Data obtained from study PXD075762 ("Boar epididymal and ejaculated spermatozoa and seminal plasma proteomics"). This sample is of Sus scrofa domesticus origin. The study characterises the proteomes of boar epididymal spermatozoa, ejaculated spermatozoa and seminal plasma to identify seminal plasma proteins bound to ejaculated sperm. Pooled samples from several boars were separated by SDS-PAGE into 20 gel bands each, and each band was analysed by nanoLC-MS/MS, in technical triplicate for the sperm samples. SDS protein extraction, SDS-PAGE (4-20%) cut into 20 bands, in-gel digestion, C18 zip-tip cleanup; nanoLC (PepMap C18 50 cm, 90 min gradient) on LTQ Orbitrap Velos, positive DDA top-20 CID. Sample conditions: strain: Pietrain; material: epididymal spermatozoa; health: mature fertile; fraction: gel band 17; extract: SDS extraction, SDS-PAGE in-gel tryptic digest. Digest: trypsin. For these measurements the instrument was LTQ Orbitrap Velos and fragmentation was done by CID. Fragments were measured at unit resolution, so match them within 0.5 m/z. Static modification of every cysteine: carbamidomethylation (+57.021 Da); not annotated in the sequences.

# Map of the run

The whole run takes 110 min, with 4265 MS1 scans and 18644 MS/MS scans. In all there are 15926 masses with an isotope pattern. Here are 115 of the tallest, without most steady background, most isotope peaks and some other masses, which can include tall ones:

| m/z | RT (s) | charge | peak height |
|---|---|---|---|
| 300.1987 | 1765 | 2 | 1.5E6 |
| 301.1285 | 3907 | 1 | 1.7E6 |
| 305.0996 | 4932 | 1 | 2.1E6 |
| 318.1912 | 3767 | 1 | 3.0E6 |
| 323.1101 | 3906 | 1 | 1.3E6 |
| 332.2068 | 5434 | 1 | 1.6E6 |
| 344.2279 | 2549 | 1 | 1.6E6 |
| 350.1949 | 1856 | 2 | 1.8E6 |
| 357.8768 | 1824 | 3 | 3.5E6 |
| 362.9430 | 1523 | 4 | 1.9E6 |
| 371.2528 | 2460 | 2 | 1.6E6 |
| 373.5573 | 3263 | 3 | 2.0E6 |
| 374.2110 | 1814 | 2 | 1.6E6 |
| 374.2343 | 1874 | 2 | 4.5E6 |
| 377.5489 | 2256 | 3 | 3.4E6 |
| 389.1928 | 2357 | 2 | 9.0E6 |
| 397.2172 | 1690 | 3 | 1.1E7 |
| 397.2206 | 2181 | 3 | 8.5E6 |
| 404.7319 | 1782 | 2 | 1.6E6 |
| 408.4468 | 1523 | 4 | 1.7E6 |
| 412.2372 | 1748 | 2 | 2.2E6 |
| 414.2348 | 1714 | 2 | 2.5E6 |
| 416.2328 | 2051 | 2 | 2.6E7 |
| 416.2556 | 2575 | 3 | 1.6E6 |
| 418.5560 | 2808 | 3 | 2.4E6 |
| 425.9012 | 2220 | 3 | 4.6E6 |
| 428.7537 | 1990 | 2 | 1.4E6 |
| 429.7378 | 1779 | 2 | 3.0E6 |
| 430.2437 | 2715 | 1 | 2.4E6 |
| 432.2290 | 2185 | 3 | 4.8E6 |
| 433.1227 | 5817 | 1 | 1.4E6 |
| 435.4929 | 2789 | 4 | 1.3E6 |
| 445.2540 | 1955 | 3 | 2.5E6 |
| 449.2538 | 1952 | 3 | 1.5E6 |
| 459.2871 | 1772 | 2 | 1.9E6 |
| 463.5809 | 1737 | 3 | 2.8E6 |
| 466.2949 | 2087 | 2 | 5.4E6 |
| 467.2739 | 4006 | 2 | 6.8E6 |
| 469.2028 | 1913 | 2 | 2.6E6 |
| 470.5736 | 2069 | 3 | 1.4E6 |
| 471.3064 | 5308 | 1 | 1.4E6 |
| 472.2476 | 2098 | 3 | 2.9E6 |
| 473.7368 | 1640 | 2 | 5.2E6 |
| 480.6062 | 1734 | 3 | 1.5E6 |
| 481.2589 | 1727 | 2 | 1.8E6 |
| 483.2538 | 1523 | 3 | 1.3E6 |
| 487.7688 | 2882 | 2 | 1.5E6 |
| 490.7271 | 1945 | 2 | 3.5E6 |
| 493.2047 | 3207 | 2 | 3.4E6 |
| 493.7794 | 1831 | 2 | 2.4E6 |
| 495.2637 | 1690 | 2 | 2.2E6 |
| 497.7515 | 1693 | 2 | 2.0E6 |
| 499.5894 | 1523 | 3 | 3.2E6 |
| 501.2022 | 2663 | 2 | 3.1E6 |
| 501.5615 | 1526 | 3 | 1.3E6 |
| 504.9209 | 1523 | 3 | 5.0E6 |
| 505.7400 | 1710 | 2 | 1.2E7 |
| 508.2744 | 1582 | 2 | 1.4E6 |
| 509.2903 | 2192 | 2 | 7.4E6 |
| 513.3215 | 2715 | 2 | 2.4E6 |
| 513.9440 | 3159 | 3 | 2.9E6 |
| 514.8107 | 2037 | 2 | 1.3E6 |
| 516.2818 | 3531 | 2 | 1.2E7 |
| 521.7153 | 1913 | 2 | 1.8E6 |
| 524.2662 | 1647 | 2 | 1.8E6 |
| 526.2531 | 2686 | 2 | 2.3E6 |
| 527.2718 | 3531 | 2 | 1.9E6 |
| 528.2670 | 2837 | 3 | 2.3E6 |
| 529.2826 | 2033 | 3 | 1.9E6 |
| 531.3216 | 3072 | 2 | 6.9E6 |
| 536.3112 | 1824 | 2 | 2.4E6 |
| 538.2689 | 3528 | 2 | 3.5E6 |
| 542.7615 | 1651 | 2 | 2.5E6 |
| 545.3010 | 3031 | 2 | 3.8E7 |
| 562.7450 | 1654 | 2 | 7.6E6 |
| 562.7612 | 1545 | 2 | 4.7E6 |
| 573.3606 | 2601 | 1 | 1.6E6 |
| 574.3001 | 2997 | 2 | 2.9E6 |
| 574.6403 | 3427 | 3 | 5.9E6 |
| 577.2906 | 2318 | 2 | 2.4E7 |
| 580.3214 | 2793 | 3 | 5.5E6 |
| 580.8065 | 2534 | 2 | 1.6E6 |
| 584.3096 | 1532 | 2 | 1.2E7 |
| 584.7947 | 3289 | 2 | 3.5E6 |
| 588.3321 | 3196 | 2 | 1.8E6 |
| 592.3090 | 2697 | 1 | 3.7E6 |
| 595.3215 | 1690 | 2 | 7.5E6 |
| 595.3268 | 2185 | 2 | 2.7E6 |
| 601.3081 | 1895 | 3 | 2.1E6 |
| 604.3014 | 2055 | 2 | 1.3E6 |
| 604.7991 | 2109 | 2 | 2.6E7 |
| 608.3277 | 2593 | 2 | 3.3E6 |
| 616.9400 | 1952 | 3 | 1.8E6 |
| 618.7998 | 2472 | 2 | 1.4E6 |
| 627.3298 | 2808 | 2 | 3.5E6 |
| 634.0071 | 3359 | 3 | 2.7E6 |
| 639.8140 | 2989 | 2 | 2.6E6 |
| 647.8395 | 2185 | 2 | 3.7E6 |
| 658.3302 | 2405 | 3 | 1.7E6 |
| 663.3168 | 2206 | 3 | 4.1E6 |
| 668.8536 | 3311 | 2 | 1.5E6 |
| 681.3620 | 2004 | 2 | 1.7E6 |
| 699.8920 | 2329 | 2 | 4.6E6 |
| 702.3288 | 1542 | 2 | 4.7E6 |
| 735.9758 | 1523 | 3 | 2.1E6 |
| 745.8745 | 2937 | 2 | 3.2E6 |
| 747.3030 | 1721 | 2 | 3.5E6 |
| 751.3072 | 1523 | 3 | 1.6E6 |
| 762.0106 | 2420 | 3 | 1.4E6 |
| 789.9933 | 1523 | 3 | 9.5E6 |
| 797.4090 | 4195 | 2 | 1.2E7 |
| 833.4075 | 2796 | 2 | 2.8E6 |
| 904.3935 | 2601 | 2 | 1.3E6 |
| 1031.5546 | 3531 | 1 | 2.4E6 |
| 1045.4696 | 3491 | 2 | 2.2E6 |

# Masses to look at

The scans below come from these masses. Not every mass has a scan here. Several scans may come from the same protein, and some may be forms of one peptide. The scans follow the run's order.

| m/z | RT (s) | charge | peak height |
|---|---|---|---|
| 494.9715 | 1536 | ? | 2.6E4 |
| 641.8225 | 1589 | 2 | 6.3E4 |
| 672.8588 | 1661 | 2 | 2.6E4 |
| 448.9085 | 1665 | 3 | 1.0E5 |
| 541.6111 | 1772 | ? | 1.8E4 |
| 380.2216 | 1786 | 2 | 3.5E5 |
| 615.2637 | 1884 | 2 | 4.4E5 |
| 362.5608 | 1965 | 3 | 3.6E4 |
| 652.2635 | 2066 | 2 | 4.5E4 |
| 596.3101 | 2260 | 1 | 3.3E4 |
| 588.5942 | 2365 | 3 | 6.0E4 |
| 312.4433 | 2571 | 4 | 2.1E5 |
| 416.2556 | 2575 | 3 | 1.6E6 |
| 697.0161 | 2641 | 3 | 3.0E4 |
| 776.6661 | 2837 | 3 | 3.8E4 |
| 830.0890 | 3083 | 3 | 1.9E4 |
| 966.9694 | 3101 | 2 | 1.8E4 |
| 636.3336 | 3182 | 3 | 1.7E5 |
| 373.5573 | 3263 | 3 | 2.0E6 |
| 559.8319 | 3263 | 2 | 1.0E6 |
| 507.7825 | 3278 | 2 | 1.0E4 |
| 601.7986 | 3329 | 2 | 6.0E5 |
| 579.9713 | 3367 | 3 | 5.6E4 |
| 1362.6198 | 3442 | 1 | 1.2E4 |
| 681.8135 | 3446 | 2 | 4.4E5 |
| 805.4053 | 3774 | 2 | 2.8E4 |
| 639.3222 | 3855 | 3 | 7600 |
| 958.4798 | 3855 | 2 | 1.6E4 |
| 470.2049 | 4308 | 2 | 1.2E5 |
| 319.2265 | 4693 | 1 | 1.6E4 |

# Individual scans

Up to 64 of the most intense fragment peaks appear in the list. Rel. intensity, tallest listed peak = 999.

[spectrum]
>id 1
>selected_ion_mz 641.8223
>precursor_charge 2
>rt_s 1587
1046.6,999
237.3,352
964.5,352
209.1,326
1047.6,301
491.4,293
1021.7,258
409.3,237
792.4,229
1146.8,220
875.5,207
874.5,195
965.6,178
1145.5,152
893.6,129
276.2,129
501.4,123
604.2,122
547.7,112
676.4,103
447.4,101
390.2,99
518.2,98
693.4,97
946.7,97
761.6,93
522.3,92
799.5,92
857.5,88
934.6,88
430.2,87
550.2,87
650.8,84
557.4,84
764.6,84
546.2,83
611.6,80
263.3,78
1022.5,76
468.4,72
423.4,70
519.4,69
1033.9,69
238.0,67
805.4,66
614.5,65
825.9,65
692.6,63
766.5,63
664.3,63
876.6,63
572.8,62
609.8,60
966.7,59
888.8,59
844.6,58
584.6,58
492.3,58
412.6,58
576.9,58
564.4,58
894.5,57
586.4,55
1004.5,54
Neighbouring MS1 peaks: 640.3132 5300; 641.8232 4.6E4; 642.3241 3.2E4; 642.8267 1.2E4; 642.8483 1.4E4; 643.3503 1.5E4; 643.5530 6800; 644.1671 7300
Marked peaks: 390.2: y4; 874.5: y8; 409.3: b3; 893.6: b7; 447.4: b7²⁺; 964.5: b8; 1021.7: b9; 857.5: y8-NH3; 875.5: b7-H2O; 1004.5: b9-NH3; 894.5: b7 M+1; 965.6: b8 M+1; 1022.5: b9 M+1
Assignment: RDHQEARAGSR 0.35 / something else 0.65
Protein: TGF-beta family profile domain-containing protein (A0A8D1N9M7), if the peptide is right

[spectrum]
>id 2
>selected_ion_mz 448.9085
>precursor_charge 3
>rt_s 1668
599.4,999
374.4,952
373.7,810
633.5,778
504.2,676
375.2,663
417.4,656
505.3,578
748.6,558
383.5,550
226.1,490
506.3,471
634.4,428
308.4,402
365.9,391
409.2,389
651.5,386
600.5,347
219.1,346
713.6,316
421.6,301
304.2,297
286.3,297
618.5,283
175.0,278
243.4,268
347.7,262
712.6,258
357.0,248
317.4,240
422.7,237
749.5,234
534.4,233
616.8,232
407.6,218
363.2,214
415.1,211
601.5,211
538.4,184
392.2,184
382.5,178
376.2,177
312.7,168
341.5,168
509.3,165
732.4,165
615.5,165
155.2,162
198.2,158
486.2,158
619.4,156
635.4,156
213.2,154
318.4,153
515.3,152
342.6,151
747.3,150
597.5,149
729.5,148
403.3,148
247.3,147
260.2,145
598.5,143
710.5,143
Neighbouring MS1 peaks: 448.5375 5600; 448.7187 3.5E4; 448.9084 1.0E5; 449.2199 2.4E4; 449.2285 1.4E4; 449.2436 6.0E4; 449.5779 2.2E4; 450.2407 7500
Marked peaks: 304.2: y2; 375.2: y3; 504.2: y4; 633.5: y5; 373.7: y6²⁺; 599.4: b6; 712.6: b7; 421.6: b8²⁺; 376.2: y3 M+1; 600.5: b6 M+1; 634.4: y5 M+1
Assignment: GSNKLVIEEAER 0.90
Protein: T-complex protein 1 subunit delta (CCT4, A0A8D0KG77)

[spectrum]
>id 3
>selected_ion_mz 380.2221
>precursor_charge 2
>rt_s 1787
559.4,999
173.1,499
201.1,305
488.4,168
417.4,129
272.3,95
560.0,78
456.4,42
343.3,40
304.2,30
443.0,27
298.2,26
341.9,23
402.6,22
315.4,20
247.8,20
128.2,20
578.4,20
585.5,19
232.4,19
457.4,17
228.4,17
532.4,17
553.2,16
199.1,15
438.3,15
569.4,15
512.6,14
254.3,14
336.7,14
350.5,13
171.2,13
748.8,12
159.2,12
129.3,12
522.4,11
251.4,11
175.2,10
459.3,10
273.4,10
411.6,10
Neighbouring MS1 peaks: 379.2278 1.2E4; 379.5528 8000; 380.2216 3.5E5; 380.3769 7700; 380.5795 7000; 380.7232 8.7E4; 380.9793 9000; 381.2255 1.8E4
Marked peaks: 304.2: y2; 417.4: y3; 488.4: y4; 559.4: y5; 201.1: b2; 272.3: b3; 343.3: b4; 456.4: b5; 173.1: a2; 315.4: a4; 457.4: b5 M+1
Assignment: SLAALER 0.99
Protein: Sperm acrosome associated 7 (SPACA7, A0A287AFA6)

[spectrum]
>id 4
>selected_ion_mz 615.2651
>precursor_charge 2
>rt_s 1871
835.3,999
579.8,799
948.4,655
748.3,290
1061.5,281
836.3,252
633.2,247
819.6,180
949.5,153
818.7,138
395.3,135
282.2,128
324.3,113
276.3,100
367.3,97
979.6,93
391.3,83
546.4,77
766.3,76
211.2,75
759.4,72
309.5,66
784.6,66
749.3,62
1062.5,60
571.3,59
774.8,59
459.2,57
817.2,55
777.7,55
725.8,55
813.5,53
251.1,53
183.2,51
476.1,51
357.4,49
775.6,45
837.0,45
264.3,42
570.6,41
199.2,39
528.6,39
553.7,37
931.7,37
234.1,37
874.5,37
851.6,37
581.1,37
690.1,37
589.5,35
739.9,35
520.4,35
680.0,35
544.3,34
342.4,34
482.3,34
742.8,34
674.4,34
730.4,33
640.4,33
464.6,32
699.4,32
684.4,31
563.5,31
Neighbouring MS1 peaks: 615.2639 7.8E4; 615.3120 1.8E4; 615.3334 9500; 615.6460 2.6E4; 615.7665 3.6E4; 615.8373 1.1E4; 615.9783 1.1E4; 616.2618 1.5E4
Marked peaks: none made
Assignment: not identified

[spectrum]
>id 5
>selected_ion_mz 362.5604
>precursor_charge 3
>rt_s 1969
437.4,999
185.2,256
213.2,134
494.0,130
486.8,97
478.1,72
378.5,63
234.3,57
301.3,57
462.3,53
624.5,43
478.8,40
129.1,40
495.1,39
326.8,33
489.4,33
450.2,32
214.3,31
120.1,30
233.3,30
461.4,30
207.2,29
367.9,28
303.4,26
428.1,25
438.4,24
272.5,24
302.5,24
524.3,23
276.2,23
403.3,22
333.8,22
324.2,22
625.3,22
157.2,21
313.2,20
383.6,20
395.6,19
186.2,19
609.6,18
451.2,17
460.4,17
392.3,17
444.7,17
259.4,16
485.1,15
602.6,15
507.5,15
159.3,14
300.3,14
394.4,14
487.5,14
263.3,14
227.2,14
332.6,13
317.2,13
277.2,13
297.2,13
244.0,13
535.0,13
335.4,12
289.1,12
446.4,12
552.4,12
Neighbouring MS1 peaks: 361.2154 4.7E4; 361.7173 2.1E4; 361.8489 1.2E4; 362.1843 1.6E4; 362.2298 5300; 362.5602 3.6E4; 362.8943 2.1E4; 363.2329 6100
Marked peaks: 303.4: y2; 489.4: y4; 437.4: y8²⁺; 486.8: y9²⁺; 213.2: b2; 157.2: y1-H2O; 185.2: a2
Assignment: LVSALLGEKR 0.90
Protein: A-kinase anchoring protein 4 (AKAP4, A0A286ZWH7)

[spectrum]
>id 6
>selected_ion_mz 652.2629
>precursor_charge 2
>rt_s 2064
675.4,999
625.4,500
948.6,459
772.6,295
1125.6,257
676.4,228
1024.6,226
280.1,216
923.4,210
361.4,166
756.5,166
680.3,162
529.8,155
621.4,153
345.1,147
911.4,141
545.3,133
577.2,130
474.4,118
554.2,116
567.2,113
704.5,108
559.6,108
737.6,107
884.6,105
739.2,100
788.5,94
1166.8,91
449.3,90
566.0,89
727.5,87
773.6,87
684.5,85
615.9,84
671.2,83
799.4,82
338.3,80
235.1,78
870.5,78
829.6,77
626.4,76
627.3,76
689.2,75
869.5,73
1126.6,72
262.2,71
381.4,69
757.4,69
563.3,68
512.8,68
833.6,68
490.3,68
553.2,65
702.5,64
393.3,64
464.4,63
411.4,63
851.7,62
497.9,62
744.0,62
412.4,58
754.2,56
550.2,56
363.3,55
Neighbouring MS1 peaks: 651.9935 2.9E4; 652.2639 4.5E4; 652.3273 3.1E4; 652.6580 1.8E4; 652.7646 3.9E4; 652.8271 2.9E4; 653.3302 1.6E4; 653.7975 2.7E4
Marked peaks: 280.1: y2; 567.2: y4; 911.4: y7; 235.1: b2; 393.3: b4; 490.3: b5; 577.2: b6; 923.4: b8; 1024.6: b9; 512.8: b9²⁺; 1125.6: b10; 563.3: b10²⁺; 262.2: y2-H2O; 363.3: y3-H2O; 550.2: y4-NH3; 1126.6: b10 M+1
Assignment: HPSAPSCWTTC 0.99
Protein: Proteolipid protein 2 (A0A8D1NYW4)

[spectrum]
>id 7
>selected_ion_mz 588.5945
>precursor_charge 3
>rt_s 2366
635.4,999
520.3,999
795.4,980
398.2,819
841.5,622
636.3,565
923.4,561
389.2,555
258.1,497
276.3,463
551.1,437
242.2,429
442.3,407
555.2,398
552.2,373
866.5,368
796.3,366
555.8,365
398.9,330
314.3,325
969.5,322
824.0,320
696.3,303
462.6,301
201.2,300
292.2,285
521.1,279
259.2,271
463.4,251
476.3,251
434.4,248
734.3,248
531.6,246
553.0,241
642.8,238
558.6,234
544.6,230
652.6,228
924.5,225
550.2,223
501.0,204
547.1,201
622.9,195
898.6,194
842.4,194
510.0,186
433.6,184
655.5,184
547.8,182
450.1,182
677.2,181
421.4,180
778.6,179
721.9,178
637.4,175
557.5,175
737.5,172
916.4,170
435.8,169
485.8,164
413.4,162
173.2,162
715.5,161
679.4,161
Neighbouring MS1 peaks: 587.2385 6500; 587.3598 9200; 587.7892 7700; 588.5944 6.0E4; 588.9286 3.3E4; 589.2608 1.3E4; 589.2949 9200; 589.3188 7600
Marked peaks: 520.3: y6; 635.4: y7; 795.4: y8; 398.2: y8²⁺; 866.5: y9; 433.6: y9²⁺; 923.4: y10; 462.6: y10²⁺; 555.2: y11²⁺; 292.2: b2; 655.5: b5; 841.5: b6; 421.4: b6²⁺; 898.6: b7; 969.5: b8; 622.9: b10²⁺; 476.3: b8-H2O²⁺; 521.1: y6 M+1; 796.3: y8 M+1; 842.4: b6 M+1; 924.5: y10 M+1
Assignment: YKFESWGACDGGTGTK 0.99
Protein: Midkine (MDK, A0A8D1ULG8)

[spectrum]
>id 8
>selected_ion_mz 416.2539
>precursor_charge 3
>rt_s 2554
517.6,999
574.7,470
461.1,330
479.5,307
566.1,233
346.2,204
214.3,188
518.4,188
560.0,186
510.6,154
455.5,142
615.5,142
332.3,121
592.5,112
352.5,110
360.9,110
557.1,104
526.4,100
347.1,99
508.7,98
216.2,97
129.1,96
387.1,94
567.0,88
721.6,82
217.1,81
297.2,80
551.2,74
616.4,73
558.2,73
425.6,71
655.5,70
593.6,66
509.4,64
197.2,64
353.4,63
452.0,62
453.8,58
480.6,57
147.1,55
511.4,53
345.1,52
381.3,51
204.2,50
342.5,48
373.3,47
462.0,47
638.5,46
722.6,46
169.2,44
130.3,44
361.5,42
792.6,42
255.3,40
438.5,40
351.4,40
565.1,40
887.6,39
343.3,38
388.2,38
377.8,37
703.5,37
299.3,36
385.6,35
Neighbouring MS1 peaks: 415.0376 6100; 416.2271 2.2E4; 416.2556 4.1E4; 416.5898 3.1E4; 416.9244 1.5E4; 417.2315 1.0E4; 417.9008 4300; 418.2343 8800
Marked peaks: none made
Assignment: no confident match

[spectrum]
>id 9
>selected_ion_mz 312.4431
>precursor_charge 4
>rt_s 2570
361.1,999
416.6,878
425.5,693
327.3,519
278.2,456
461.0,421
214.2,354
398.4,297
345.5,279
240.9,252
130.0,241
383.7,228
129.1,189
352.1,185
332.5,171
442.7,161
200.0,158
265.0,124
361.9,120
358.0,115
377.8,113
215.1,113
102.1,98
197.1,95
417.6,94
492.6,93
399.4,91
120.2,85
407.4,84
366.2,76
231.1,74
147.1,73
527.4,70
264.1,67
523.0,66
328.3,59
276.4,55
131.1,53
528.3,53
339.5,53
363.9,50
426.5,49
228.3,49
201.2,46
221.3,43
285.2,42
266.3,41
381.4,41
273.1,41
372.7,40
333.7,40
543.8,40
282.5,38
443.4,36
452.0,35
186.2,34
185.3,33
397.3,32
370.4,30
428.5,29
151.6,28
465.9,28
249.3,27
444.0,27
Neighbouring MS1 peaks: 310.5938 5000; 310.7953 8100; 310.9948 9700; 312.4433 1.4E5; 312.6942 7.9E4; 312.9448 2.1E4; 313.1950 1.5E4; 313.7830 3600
Marked peaks: 332.5: y3; 361.1: y6²⁺; 425.5: y7²⁺; 461.0: y8²⁺; 345.5: y9³⁺; 383.7: y10³⁺; 214.2: b2; 327.3: b3; 398.4: b4; 527.4: b5; 120.2: imm(F); 399.4: b4 M+1
Assignment: VNLAELFKGKK 0.99
Protein: Peroxiredoxin-5 (PRDX5, A0A8D1M4N8)

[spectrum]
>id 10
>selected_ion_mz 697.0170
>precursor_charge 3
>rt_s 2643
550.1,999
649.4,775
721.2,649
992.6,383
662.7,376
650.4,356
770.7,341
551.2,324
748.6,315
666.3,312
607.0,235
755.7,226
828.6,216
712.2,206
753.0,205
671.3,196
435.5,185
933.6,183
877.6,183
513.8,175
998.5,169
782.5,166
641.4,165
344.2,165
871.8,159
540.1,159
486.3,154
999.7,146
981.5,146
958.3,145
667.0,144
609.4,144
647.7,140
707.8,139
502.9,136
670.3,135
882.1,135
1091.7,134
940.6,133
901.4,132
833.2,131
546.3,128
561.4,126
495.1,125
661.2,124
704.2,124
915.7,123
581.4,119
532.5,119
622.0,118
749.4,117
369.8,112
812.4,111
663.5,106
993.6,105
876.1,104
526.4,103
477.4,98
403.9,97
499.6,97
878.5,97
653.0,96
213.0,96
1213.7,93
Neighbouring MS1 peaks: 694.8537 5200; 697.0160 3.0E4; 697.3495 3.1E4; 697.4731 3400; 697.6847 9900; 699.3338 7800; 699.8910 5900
Marked peaks: 435.5: y3; 649.4: y5; 748.6: y6; 877.6: y7; 992.6: y8; 1091.7: y9; 546.3: y9²⁺; 782.5: y13²⁺; 526.4: b4; 755.7: b6; 998.5: b8; 607.0: b10²⁺; 671.3: b11²⁺; 721.2: b12²⁺; 770.7: b13²⁺; 532.5: y4-H2O; 609.4: b5-H2O; 662.7: b11-H2O²⁺; 712.2: b12-H2O²⁺; 958.3: b16²⁺ or y16-H2O²⁺; 650.4: y5 M+1; 749.4: y6 M+1; 878.5: y7 M+1; 993.6: y8 M+1
Assignment: RLQQTQNQ(deam)VDEVVDIM(ox)R 0.35 / RLQQTQN(deam)QVDEVVDIM(ox)R 0.35 / RLQQTQ(deam)NQVDEVVDIM(ox)R 0.20
Localization is not certain.
Protein: Vesicle associated membrane protein 3 (VAMP3, A0A287BEC7)

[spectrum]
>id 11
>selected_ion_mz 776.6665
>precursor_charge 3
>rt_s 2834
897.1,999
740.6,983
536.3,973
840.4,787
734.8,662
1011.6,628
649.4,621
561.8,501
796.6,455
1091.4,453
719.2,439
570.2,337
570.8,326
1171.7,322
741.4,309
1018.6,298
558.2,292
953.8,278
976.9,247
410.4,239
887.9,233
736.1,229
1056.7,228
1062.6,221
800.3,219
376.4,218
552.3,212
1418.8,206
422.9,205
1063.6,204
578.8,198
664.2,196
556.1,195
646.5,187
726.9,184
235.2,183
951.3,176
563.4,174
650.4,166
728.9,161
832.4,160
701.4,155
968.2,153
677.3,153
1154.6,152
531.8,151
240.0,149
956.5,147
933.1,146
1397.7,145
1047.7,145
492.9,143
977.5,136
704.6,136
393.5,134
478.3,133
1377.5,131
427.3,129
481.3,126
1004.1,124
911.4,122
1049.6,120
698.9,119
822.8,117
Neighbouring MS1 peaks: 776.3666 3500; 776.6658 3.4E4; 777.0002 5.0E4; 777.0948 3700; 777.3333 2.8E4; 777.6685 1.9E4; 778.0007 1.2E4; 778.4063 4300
Marked peaks: 376.4: y3; 536.3: y4; 649.4: y5; 796.6: y6; 1011.6: y8; 1171.7: y9; 1004.1: y16²⁺; 1047.7: y17²⁺; 235.2: b2; 393.5: b4; 478.3: b8²⁺; 1056.7: b9; 1418.8: b12; 840.4: b14²⁺; 897.1: b15²⁺; 976.9: b16²⁺; 1091.4: b18²⁺; 1018.6: b17-H2O²⁺; 650.4: y5 M+1
Assignment: HPSAPSCW(diox)TTCTNFLCTQK 0.85 / something else 0.15
Protein: Proteolipid protein 2 (A0A8D1NYW4)

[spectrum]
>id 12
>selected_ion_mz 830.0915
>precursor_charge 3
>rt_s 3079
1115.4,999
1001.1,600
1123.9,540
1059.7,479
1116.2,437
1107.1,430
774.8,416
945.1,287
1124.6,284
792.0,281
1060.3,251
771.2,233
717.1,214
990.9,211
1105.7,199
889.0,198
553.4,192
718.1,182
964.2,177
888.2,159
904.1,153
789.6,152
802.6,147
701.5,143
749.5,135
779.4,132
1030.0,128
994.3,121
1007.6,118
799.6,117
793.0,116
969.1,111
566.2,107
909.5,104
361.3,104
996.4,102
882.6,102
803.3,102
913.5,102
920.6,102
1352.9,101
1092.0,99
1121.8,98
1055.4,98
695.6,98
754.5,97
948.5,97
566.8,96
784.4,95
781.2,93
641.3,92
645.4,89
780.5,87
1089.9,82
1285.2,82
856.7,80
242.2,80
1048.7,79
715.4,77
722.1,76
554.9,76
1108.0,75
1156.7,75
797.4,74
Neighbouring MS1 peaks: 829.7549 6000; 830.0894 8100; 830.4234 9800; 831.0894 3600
Marked peaks: 361.3: y3; 1105.7: y9; 553.4: y9²⁺; 717.1: y12²⁺; 774.8: y13²⁺; 888.2: y15²⁺; 945.1: y16²⁺; 1059.7: y18²⁺; 1123.9: y19²⁺; 242.2: b2; 1055.4: b9; 948.5: b16-H2O²⁺; 749.5: b13²⁺ or y19³⁺
Assignment: LQQTQNQVDEVVDIM(ox)RVNVDK as its M+1 isotope 0.90
Protein: Vesicle associated membrane protein 3 (VAMP3, A0A287BEC7)

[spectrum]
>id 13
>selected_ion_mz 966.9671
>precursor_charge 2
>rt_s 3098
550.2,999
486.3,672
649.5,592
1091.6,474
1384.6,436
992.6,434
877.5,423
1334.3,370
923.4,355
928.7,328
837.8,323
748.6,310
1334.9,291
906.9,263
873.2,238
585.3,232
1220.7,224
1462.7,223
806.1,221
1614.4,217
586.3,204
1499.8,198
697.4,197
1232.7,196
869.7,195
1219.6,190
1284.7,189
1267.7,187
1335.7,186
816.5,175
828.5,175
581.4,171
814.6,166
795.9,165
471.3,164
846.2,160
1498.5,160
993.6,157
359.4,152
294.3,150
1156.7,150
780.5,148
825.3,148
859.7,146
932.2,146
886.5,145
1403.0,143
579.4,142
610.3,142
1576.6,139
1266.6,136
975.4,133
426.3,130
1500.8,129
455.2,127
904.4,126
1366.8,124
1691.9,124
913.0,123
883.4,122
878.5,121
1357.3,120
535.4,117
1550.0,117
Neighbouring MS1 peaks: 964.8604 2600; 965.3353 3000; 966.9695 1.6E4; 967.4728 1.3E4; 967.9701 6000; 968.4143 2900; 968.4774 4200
Marked peaks: 550.2: y4; 649.5: y5; 748.6: y6; 877.5: y7; 992.6: y8; 1091.6: y9; 1219.6: y10; 610.3: y10²⁺; 1334.9: y11; 1462.7: y12; 1691.9: y14; 471.3: b4; 1284.7: b11; 581.4: b5-H2O; 697.4: b6-NH3; 825.3: b7-NH3; 923.4: b8-H2O; 1266.6: b11-H2O; 1267.7: b11-NH3; 1366.8: b12-NH3; 814.6: a7; 878.5: y7 M+1; 993.6: y8 M+1
Assignment: LQQTQN(deam)QVDEVVDIM(ox)R 0.75 / LQQTQNQ(deam)VDEVVDIM(ox)R 0.15 / LQQTQ(deam)NQVDEVVDIM(ox)R 0.05
Localization is not certain.
Protein: Vesicle associated membrane protein 3 (VAMP3, A0A287BEC7)

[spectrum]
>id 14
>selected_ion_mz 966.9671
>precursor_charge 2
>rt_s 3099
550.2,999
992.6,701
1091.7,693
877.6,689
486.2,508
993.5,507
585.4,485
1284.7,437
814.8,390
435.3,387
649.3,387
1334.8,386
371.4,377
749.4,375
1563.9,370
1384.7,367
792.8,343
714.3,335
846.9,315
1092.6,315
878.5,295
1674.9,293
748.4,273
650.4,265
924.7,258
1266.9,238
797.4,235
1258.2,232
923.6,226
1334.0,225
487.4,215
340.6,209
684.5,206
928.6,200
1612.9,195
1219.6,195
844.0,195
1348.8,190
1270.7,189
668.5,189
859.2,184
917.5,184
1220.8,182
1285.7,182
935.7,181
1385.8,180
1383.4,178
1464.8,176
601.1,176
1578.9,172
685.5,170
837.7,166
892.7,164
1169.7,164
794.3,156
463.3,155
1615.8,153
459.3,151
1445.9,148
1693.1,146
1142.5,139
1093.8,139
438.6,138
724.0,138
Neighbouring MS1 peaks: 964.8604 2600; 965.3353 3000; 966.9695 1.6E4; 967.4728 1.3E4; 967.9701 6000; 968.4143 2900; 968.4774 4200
Marked peaks: 435.3: y3; 550.2: y4; 649.3: y5; 748.4: y6; 877.6: y7; 992.6: y8; 1091.7: y9; 1219.6: y10; 1334.8: y11; 1563.9: y13; 846.9: y14²⁺; 714.3: b6; 1284.7: b11; 1674.9: y14-NH3; 923.6: b8-H2O; 878.5: y7 M+1; 993.5: y8 M+1; 1092.6: y9 M+1; 1220.8: y10 M+1; 1285.7: b11 M+1
Assignment: LQQTQN(deam)QVDEVVDIM(ox)R 0.80 / LQQTQ(deam)NQVDEVVDIM(ox)R 0.10 / LQQTQNQ(deam)VDEVVDIM(ox)R 0.05
Localization is not certain.
Protein: Vesicle associated membrane protein 3 (VAMP3, A0A287BEC7)

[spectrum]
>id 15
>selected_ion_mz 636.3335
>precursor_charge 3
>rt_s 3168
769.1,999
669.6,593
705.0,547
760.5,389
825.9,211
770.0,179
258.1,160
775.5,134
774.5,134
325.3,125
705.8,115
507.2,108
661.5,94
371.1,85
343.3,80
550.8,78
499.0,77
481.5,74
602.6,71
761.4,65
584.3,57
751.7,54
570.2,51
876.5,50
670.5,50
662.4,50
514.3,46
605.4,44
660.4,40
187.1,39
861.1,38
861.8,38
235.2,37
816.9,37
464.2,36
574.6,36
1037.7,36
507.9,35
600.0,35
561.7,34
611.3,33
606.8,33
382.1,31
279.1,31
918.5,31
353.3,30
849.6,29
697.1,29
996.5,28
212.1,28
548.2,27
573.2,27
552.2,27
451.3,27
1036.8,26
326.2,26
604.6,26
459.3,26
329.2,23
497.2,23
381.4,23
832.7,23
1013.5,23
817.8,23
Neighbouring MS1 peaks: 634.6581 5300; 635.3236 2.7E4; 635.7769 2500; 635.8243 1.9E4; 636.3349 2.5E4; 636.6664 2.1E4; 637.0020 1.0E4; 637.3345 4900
Marked peaks: 459.3: y4; 561.7: y10²⁺; 605.4: y11²⁺; 669.6: y13²⁺; 705.0: y14²⁺; 769.1: y15²⁺; 825.9: y16²⁺; 861.1: y17²⁺; 918.5: y18²⁺; 187.1: b2; 258.1: b3; 371.1: b4; 570.2: b6; 760.5: b16²⁺; 552.2: b6-H2O
Assignment: ADALQAGASQFETSAAKLK 0.99
Protein: Vesicle associated membrane protein 3 (VAMP3, A0A287BEC7)

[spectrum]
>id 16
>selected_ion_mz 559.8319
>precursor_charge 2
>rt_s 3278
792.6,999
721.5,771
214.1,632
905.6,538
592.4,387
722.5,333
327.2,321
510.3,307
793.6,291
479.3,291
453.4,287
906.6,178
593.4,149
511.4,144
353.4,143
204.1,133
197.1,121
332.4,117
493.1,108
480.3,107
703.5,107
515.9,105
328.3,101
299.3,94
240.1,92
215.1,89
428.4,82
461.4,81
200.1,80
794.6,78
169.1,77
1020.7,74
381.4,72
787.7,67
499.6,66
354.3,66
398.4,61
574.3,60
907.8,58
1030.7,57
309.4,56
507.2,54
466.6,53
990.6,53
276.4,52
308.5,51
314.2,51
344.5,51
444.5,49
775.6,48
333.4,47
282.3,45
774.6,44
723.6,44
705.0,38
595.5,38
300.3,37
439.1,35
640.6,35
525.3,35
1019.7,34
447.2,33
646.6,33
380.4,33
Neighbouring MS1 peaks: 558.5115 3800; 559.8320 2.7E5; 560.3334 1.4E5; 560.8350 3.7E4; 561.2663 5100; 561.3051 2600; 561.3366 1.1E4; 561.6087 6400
Compared with scan 9, this peptide measures about 128.09 Da lighter. Recurring here: scan 9's b2, b3 and b4. Moved by the same mass: that scan's y3 to 204.1 (y2 here).
Marked peaks: 204.1: y2; 332.4: y3; 479.3: y4; 592.4: y5; 721.5: y6; 792.6: y7; 905.6: y8; 453.4: y8²⁺; 1019.7: y9; 214.1: b2; 327.2: b3; 398.4: b4; 787.7: b7; 314.2: y3-H2O; 461.4: y4-H2O; 703.5: y6-H2O; 774.6: y7-H2O; 775.6: y7-NH3; 197.1: b2-NH3; 309.4: b3-H2O; 380.4: b4-H2O; 381.4: b4-NH3; 299.3: a3; 510.3: y9²⁺ or b5-NH3; 480.3: y4 M+1; 593.4: y5 M+1; 722.5: y6 M+1; 793.6: y7 M+1; 906.6: y8 M+1
Assignment: VNLAELFKGK 0.99
Protein: Peroxiredoxin-5 (PRDX5, A0A8D1M4N8)

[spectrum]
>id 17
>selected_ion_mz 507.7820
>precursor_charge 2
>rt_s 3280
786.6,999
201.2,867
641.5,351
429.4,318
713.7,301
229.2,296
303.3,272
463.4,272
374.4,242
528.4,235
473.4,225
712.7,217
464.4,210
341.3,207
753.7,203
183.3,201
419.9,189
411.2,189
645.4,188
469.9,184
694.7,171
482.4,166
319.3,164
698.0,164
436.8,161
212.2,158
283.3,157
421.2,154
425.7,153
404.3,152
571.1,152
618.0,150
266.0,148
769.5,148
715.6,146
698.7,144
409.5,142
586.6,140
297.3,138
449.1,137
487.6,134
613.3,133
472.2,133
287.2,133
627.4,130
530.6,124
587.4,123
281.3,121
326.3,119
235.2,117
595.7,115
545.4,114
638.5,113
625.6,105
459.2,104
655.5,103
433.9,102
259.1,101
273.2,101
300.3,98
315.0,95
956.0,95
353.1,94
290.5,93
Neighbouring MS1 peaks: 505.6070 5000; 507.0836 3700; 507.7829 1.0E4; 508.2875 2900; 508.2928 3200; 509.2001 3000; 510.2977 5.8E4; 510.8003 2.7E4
Marked peaks: 303.3: y2; 374.4: y3; 586.6: y5; 715.6: y6; 786.6: y7; 229.2: b2; 300.3: b3; 429.4: b4; 528.4: b5; 641.5: b6; 769.5: y7-NH3; 201.2: a2
Assignment: DIAEVLAQR 0.99
Protein: Spermatogenesis associated 17 (SPATA17, A0A8D0ZZX0)

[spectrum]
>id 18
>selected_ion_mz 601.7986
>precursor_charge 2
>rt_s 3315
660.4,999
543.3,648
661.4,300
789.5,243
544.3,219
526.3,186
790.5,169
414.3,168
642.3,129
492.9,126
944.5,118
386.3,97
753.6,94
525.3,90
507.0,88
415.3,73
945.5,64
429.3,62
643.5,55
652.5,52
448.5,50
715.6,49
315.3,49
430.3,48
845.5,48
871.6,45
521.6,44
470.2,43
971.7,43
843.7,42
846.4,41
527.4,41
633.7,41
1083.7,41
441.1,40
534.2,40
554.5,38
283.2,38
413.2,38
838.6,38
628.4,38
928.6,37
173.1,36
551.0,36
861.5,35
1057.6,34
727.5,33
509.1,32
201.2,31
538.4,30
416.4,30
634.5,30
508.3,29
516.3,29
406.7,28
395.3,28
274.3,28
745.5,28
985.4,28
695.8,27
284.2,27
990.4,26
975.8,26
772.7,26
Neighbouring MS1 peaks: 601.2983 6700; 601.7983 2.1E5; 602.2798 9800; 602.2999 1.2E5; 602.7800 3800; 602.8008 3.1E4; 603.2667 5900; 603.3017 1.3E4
Marked peaks: 660.4: y7; 789.5: y8; 201.2: b2; 315.3: b3; 414.3: b4; 543.3: b5; 1083.7: b11; 642.3: y7-H2O; 525.3: b5-H2O; 526.3: b5-NH3; 173.1: a2; 386.3: a4; 727.5: a7; 527.4: b5-NH3 M+1; 544.3: b5 M+1; 643.5: y7-H2O M+1; 661.4: y7 M+1
Assignment: SLNVEPDGTGLT 0.99
Protein: Peroxiredoxin-5 (PRDX5, A0A8D1M4N8)

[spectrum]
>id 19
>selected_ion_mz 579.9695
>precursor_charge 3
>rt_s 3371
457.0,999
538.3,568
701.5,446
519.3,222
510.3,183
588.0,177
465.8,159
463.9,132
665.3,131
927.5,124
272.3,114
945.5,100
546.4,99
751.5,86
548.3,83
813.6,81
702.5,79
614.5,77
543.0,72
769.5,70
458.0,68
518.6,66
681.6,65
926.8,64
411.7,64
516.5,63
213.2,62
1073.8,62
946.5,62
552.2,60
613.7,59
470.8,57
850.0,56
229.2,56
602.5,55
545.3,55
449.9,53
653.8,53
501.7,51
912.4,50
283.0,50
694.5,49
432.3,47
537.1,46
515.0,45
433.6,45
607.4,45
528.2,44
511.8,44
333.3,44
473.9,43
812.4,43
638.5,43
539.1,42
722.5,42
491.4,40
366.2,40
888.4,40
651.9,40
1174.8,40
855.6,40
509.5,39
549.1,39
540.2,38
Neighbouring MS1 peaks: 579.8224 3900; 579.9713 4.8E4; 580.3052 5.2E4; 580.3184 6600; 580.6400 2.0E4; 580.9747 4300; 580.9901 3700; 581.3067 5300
Marked peaks: 665.3: y6; 812.4: y7; 470.8: y9²⁺; 519.3: y10²⁺; 545.3: b5; 602.5: b6; 701.5: b7; 855.6: b9; 926.8: b10; 463.9: b10²⁺; 1073.8: b11; 1174.8: b12; 588.0: b12²⁺; 546.4: y5-H2O; 510.3: y10-H2O²⁺; 702.5: b7 M+1
Assignment: KGVLFGVPGAFTP(ox)GCSK 0.70 / something else 0.30
Protein: Peroxiredoxin-5 (PRDX5, A0A8D1M4N8), if the peptide is right

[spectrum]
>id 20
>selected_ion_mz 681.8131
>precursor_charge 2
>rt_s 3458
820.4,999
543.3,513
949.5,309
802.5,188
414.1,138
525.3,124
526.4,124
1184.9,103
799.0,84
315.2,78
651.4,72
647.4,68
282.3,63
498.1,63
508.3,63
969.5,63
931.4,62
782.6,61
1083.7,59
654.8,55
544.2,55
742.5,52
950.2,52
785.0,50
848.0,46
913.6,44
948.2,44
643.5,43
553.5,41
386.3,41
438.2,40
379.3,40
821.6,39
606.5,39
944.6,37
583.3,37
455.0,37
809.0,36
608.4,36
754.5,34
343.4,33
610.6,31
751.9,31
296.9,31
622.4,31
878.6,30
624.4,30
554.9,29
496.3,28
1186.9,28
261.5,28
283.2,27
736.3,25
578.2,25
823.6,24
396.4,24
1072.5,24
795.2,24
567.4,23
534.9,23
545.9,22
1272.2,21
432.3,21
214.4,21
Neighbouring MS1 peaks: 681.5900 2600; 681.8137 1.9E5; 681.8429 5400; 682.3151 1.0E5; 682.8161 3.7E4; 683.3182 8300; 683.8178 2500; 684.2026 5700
Against scan 18, the neutral mass is about 160.03 Da heavier. Shared peaks include that scan's b3, b4, b5 and b11. Moved by the same mass: scan 18's y7 to 820.4 (y8 here), y8 to 949.5 (y9 here).
Marked peaks: 608.4: y6; 820.4: y8; 949.5: y9; 315.2: b3; 414.1: b4; 543.3: b5; 913.6: b9; 1083.7: b11; 432.3: y4-H2O; 802.5: y8-H2O; 931.4: y9-H2O; 396.4: b4-H2O; 525.3: b5-H2O; 622.4: b6-H2O; 386.3: a4; 544.2: b5 M+1; 821.6: y8 M+1
Assignment: SLNVEPDGTGLTC 0.99
Protein: Peroxiredoxin-5 (PRDX5, A0A8D1M4N8)

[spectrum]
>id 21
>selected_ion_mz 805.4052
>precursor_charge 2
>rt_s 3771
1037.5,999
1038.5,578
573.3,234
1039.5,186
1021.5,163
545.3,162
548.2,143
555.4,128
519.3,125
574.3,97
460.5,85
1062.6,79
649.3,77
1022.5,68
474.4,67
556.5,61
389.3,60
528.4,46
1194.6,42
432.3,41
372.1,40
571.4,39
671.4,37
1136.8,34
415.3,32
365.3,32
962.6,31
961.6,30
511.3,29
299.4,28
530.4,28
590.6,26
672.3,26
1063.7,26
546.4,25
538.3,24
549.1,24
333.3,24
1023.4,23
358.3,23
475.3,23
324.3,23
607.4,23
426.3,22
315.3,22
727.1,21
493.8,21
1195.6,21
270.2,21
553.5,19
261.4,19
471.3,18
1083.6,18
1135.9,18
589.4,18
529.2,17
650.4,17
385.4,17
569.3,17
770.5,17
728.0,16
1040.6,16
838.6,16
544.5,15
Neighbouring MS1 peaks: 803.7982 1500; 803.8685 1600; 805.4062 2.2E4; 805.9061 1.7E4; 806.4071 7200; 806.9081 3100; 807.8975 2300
Marked peaks: 548.2: y5; 649.3: y6; 1037.5: y10; 519.3: y10²⁺; 270.2: b3; 474.4: b5; 573.3: b6; 961.6: b10; 1062.6: b11; 555.4: b6-H2O; 389.3: a4; 545.3: a6; 475.3: b5 M+1; 549.1: y5 M+1; 556.5: b6-H2O M+1; 574.3: b6 M+1; 650.4: y6 M+1; 1038.5: y10 M+1; 1063.7: b11 M+1
Assignment: GVLFGVP(ox)GAFTPGCSK 0.40 / something else 0.60
Protein: Peroxiredoxin-5 (PRDX5, A0A8D1M4N8), if the peptide is right

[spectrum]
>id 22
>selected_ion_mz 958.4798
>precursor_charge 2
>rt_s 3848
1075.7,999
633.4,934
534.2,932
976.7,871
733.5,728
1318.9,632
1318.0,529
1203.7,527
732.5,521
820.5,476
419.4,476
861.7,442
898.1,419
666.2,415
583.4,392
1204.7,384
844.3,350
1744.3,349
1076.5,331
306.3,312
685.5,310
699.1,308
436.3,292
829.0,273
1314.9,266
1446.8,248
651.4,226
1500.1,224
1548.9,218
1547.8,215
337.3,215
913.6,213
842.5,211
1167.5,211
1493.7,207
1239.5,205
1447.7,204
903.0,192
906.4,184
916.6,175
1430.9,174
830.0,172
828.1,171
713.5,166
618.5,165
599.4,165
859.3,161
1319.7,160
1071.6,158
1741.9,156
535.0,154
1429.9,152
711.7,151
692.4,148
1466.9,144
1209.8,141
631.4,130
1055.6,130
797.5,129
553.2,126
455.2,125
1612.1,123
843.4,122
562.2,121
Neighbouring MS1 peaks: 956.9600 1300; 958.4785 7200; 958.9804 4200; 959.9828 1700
Marked peaks: 306.3: y2; 419.4: y3; 534.2: y4; 633.4: y5; 732.5: y6; 861.7: y7; 976.7: y8; 1075.7: y9; 1203.7: y10; 1318.0: y11; 599.4: b5; 713.5: b6; 1055.6: b9; 1741.9: b15; 1167.5: b10-NH3; 685.5: a6; 1204.7: y10 M+1
Assignment: LQQTQNQVDEVVDIMR 0.99
Protein: Vesicle associated membrane protein 3 (VAMP3, A0A287BEC7)

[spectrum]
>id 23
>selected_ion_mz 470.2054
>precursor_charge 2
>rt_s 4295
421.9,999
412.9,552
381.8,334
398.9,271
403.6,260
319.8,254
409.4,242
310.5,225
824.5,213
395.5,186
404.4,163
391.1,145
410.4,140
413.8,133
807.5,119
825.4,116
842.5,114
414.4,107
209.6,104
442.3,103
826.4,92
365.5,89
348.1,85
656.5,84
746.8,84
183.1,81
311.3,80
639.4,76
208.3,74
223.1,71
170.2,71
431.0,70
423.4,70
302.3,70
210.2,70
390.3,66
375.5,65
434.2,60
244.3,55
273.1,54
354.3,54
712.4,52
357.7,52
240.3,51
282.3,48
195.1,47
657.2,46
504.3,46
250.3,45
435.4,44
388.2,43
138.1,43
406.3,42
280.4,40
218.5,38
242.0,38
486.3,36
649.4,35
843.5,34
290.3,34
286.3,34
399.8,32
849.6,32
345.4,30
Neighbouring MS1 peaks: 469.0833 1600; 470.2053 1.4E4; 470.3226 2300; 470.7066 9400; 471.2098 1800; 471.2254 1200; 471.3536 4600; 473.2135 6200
Marked peaks: none made
Assignment: unidentified

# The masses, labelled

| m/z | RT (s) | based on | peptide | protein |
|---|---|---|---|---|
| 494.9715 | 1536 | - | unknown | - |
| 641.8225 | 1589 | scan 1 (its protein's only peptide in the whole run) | RDHQEARAGSR (only a guess) | TGF-beta family profile domain-containing protein (A0A8D1N9M7), if the peptide is right (rests on one peptide) |
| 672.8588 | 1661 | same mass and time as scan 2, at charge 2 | GSNKLVIEEAER | CCT4 |
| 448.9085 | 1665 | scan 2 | GSNKLVIEEAER | CCT4 |
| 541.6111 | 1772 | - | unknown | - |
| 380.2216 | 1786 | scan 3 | SLAALER | SPACA7 |
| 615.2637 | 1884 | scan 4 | unknown | - |
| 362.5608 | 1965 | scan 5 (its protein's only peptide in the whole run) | LVSALLGEKR | AKAP4 (rests on one peptide) |
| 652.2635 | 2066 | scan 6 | HPSAPSCWTTC | Proteolipid protein 2 (A0A8D1NYW4) |
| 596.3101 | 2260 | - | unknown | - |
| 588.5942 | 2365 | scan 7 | YKFESWGACDGGTGTK | MDK |
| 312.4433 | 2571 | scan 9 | VNLAELFKGKK | PRDX5 |
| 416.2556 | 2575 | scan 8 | unknown | - |
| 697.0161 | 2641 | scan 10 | RLQQTQNQ(deam)VDEVVDIM(ox)R (site uncertain) | VAMP3 |
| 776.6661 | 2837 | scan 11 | HPSAPSCW(diox)TTCTNFLCTQK | Proteolipid protein 2 (A0A8D1NYW4) |
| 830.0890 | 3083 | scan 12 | LQQTQNQVDEVVDIM(ox)RVNVDK as its M+1 isotope | VAMP3 |
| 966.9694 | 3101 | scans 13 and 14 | LQQTQN(deam)QVDEVVDIM(ox)R (site uncertain) | VAMP3 |
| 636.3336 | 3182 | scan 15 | ADALQAGASQFETSAAKLK | VAMP3 |
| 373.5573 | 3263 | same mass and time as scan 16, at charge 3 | VNLAELFKGK | PRDX5 |
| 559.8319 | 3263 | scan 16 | VNLAELFKGK | PRDX5 |
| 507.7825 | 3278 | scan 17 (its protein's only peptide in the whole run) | DIAEVLAQR | SPATA17 (rests on one peptide) |
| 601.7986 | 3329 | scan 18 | SLNVEPDGTGLT | PRDX5 |
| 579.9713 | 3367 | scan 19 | KGVLFGVPGAFTP(ox)GCSK (uncertain) | PRDX5, if the peptide is right |
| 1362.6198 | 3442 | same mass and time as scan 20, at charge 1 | SLNVEPDGTGLTC | PRDX5 |
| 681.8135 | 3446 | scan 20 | SLNVEPDGTGLTC | PRDX5 |
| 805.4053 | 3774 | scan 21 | GVLFGVP(ox)GAFTPGCSK (only a guess) | PRDX5, if the peptide is right |
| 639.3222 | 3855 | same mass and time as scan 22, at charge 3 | LQQTQNQVDEVVDIMR | VAMP3 |
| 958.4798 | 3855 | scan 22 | LQQTQNQVDEVVDIMR | VAMP3 |
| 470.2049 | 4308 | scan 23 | unknown | - |
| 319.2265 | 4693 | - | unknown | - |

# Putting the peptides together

- Scans 6 and 11: 2 peptides of Proteolipid protein 2 (A0A8D1NYW4). These scans cover residues 6-24 of its 137 residues.
- Scans 9, 16, 18 and 20: 4 peptides of Peroxiredoxin-5 (PRDX5, A0A8D1M4N8). These scans cover residues 24-34 and 140-152 of its 162 residues. Scans 19 and 21 may belong here too.
- Scans 10, 12, 13, 14, 15 and 22: 4 peptides of Vesicle associated membrane protein 3 (VAMP3, A0A287BEC7). These scans cover residues 17-38 and 53-71 of its 216 residues.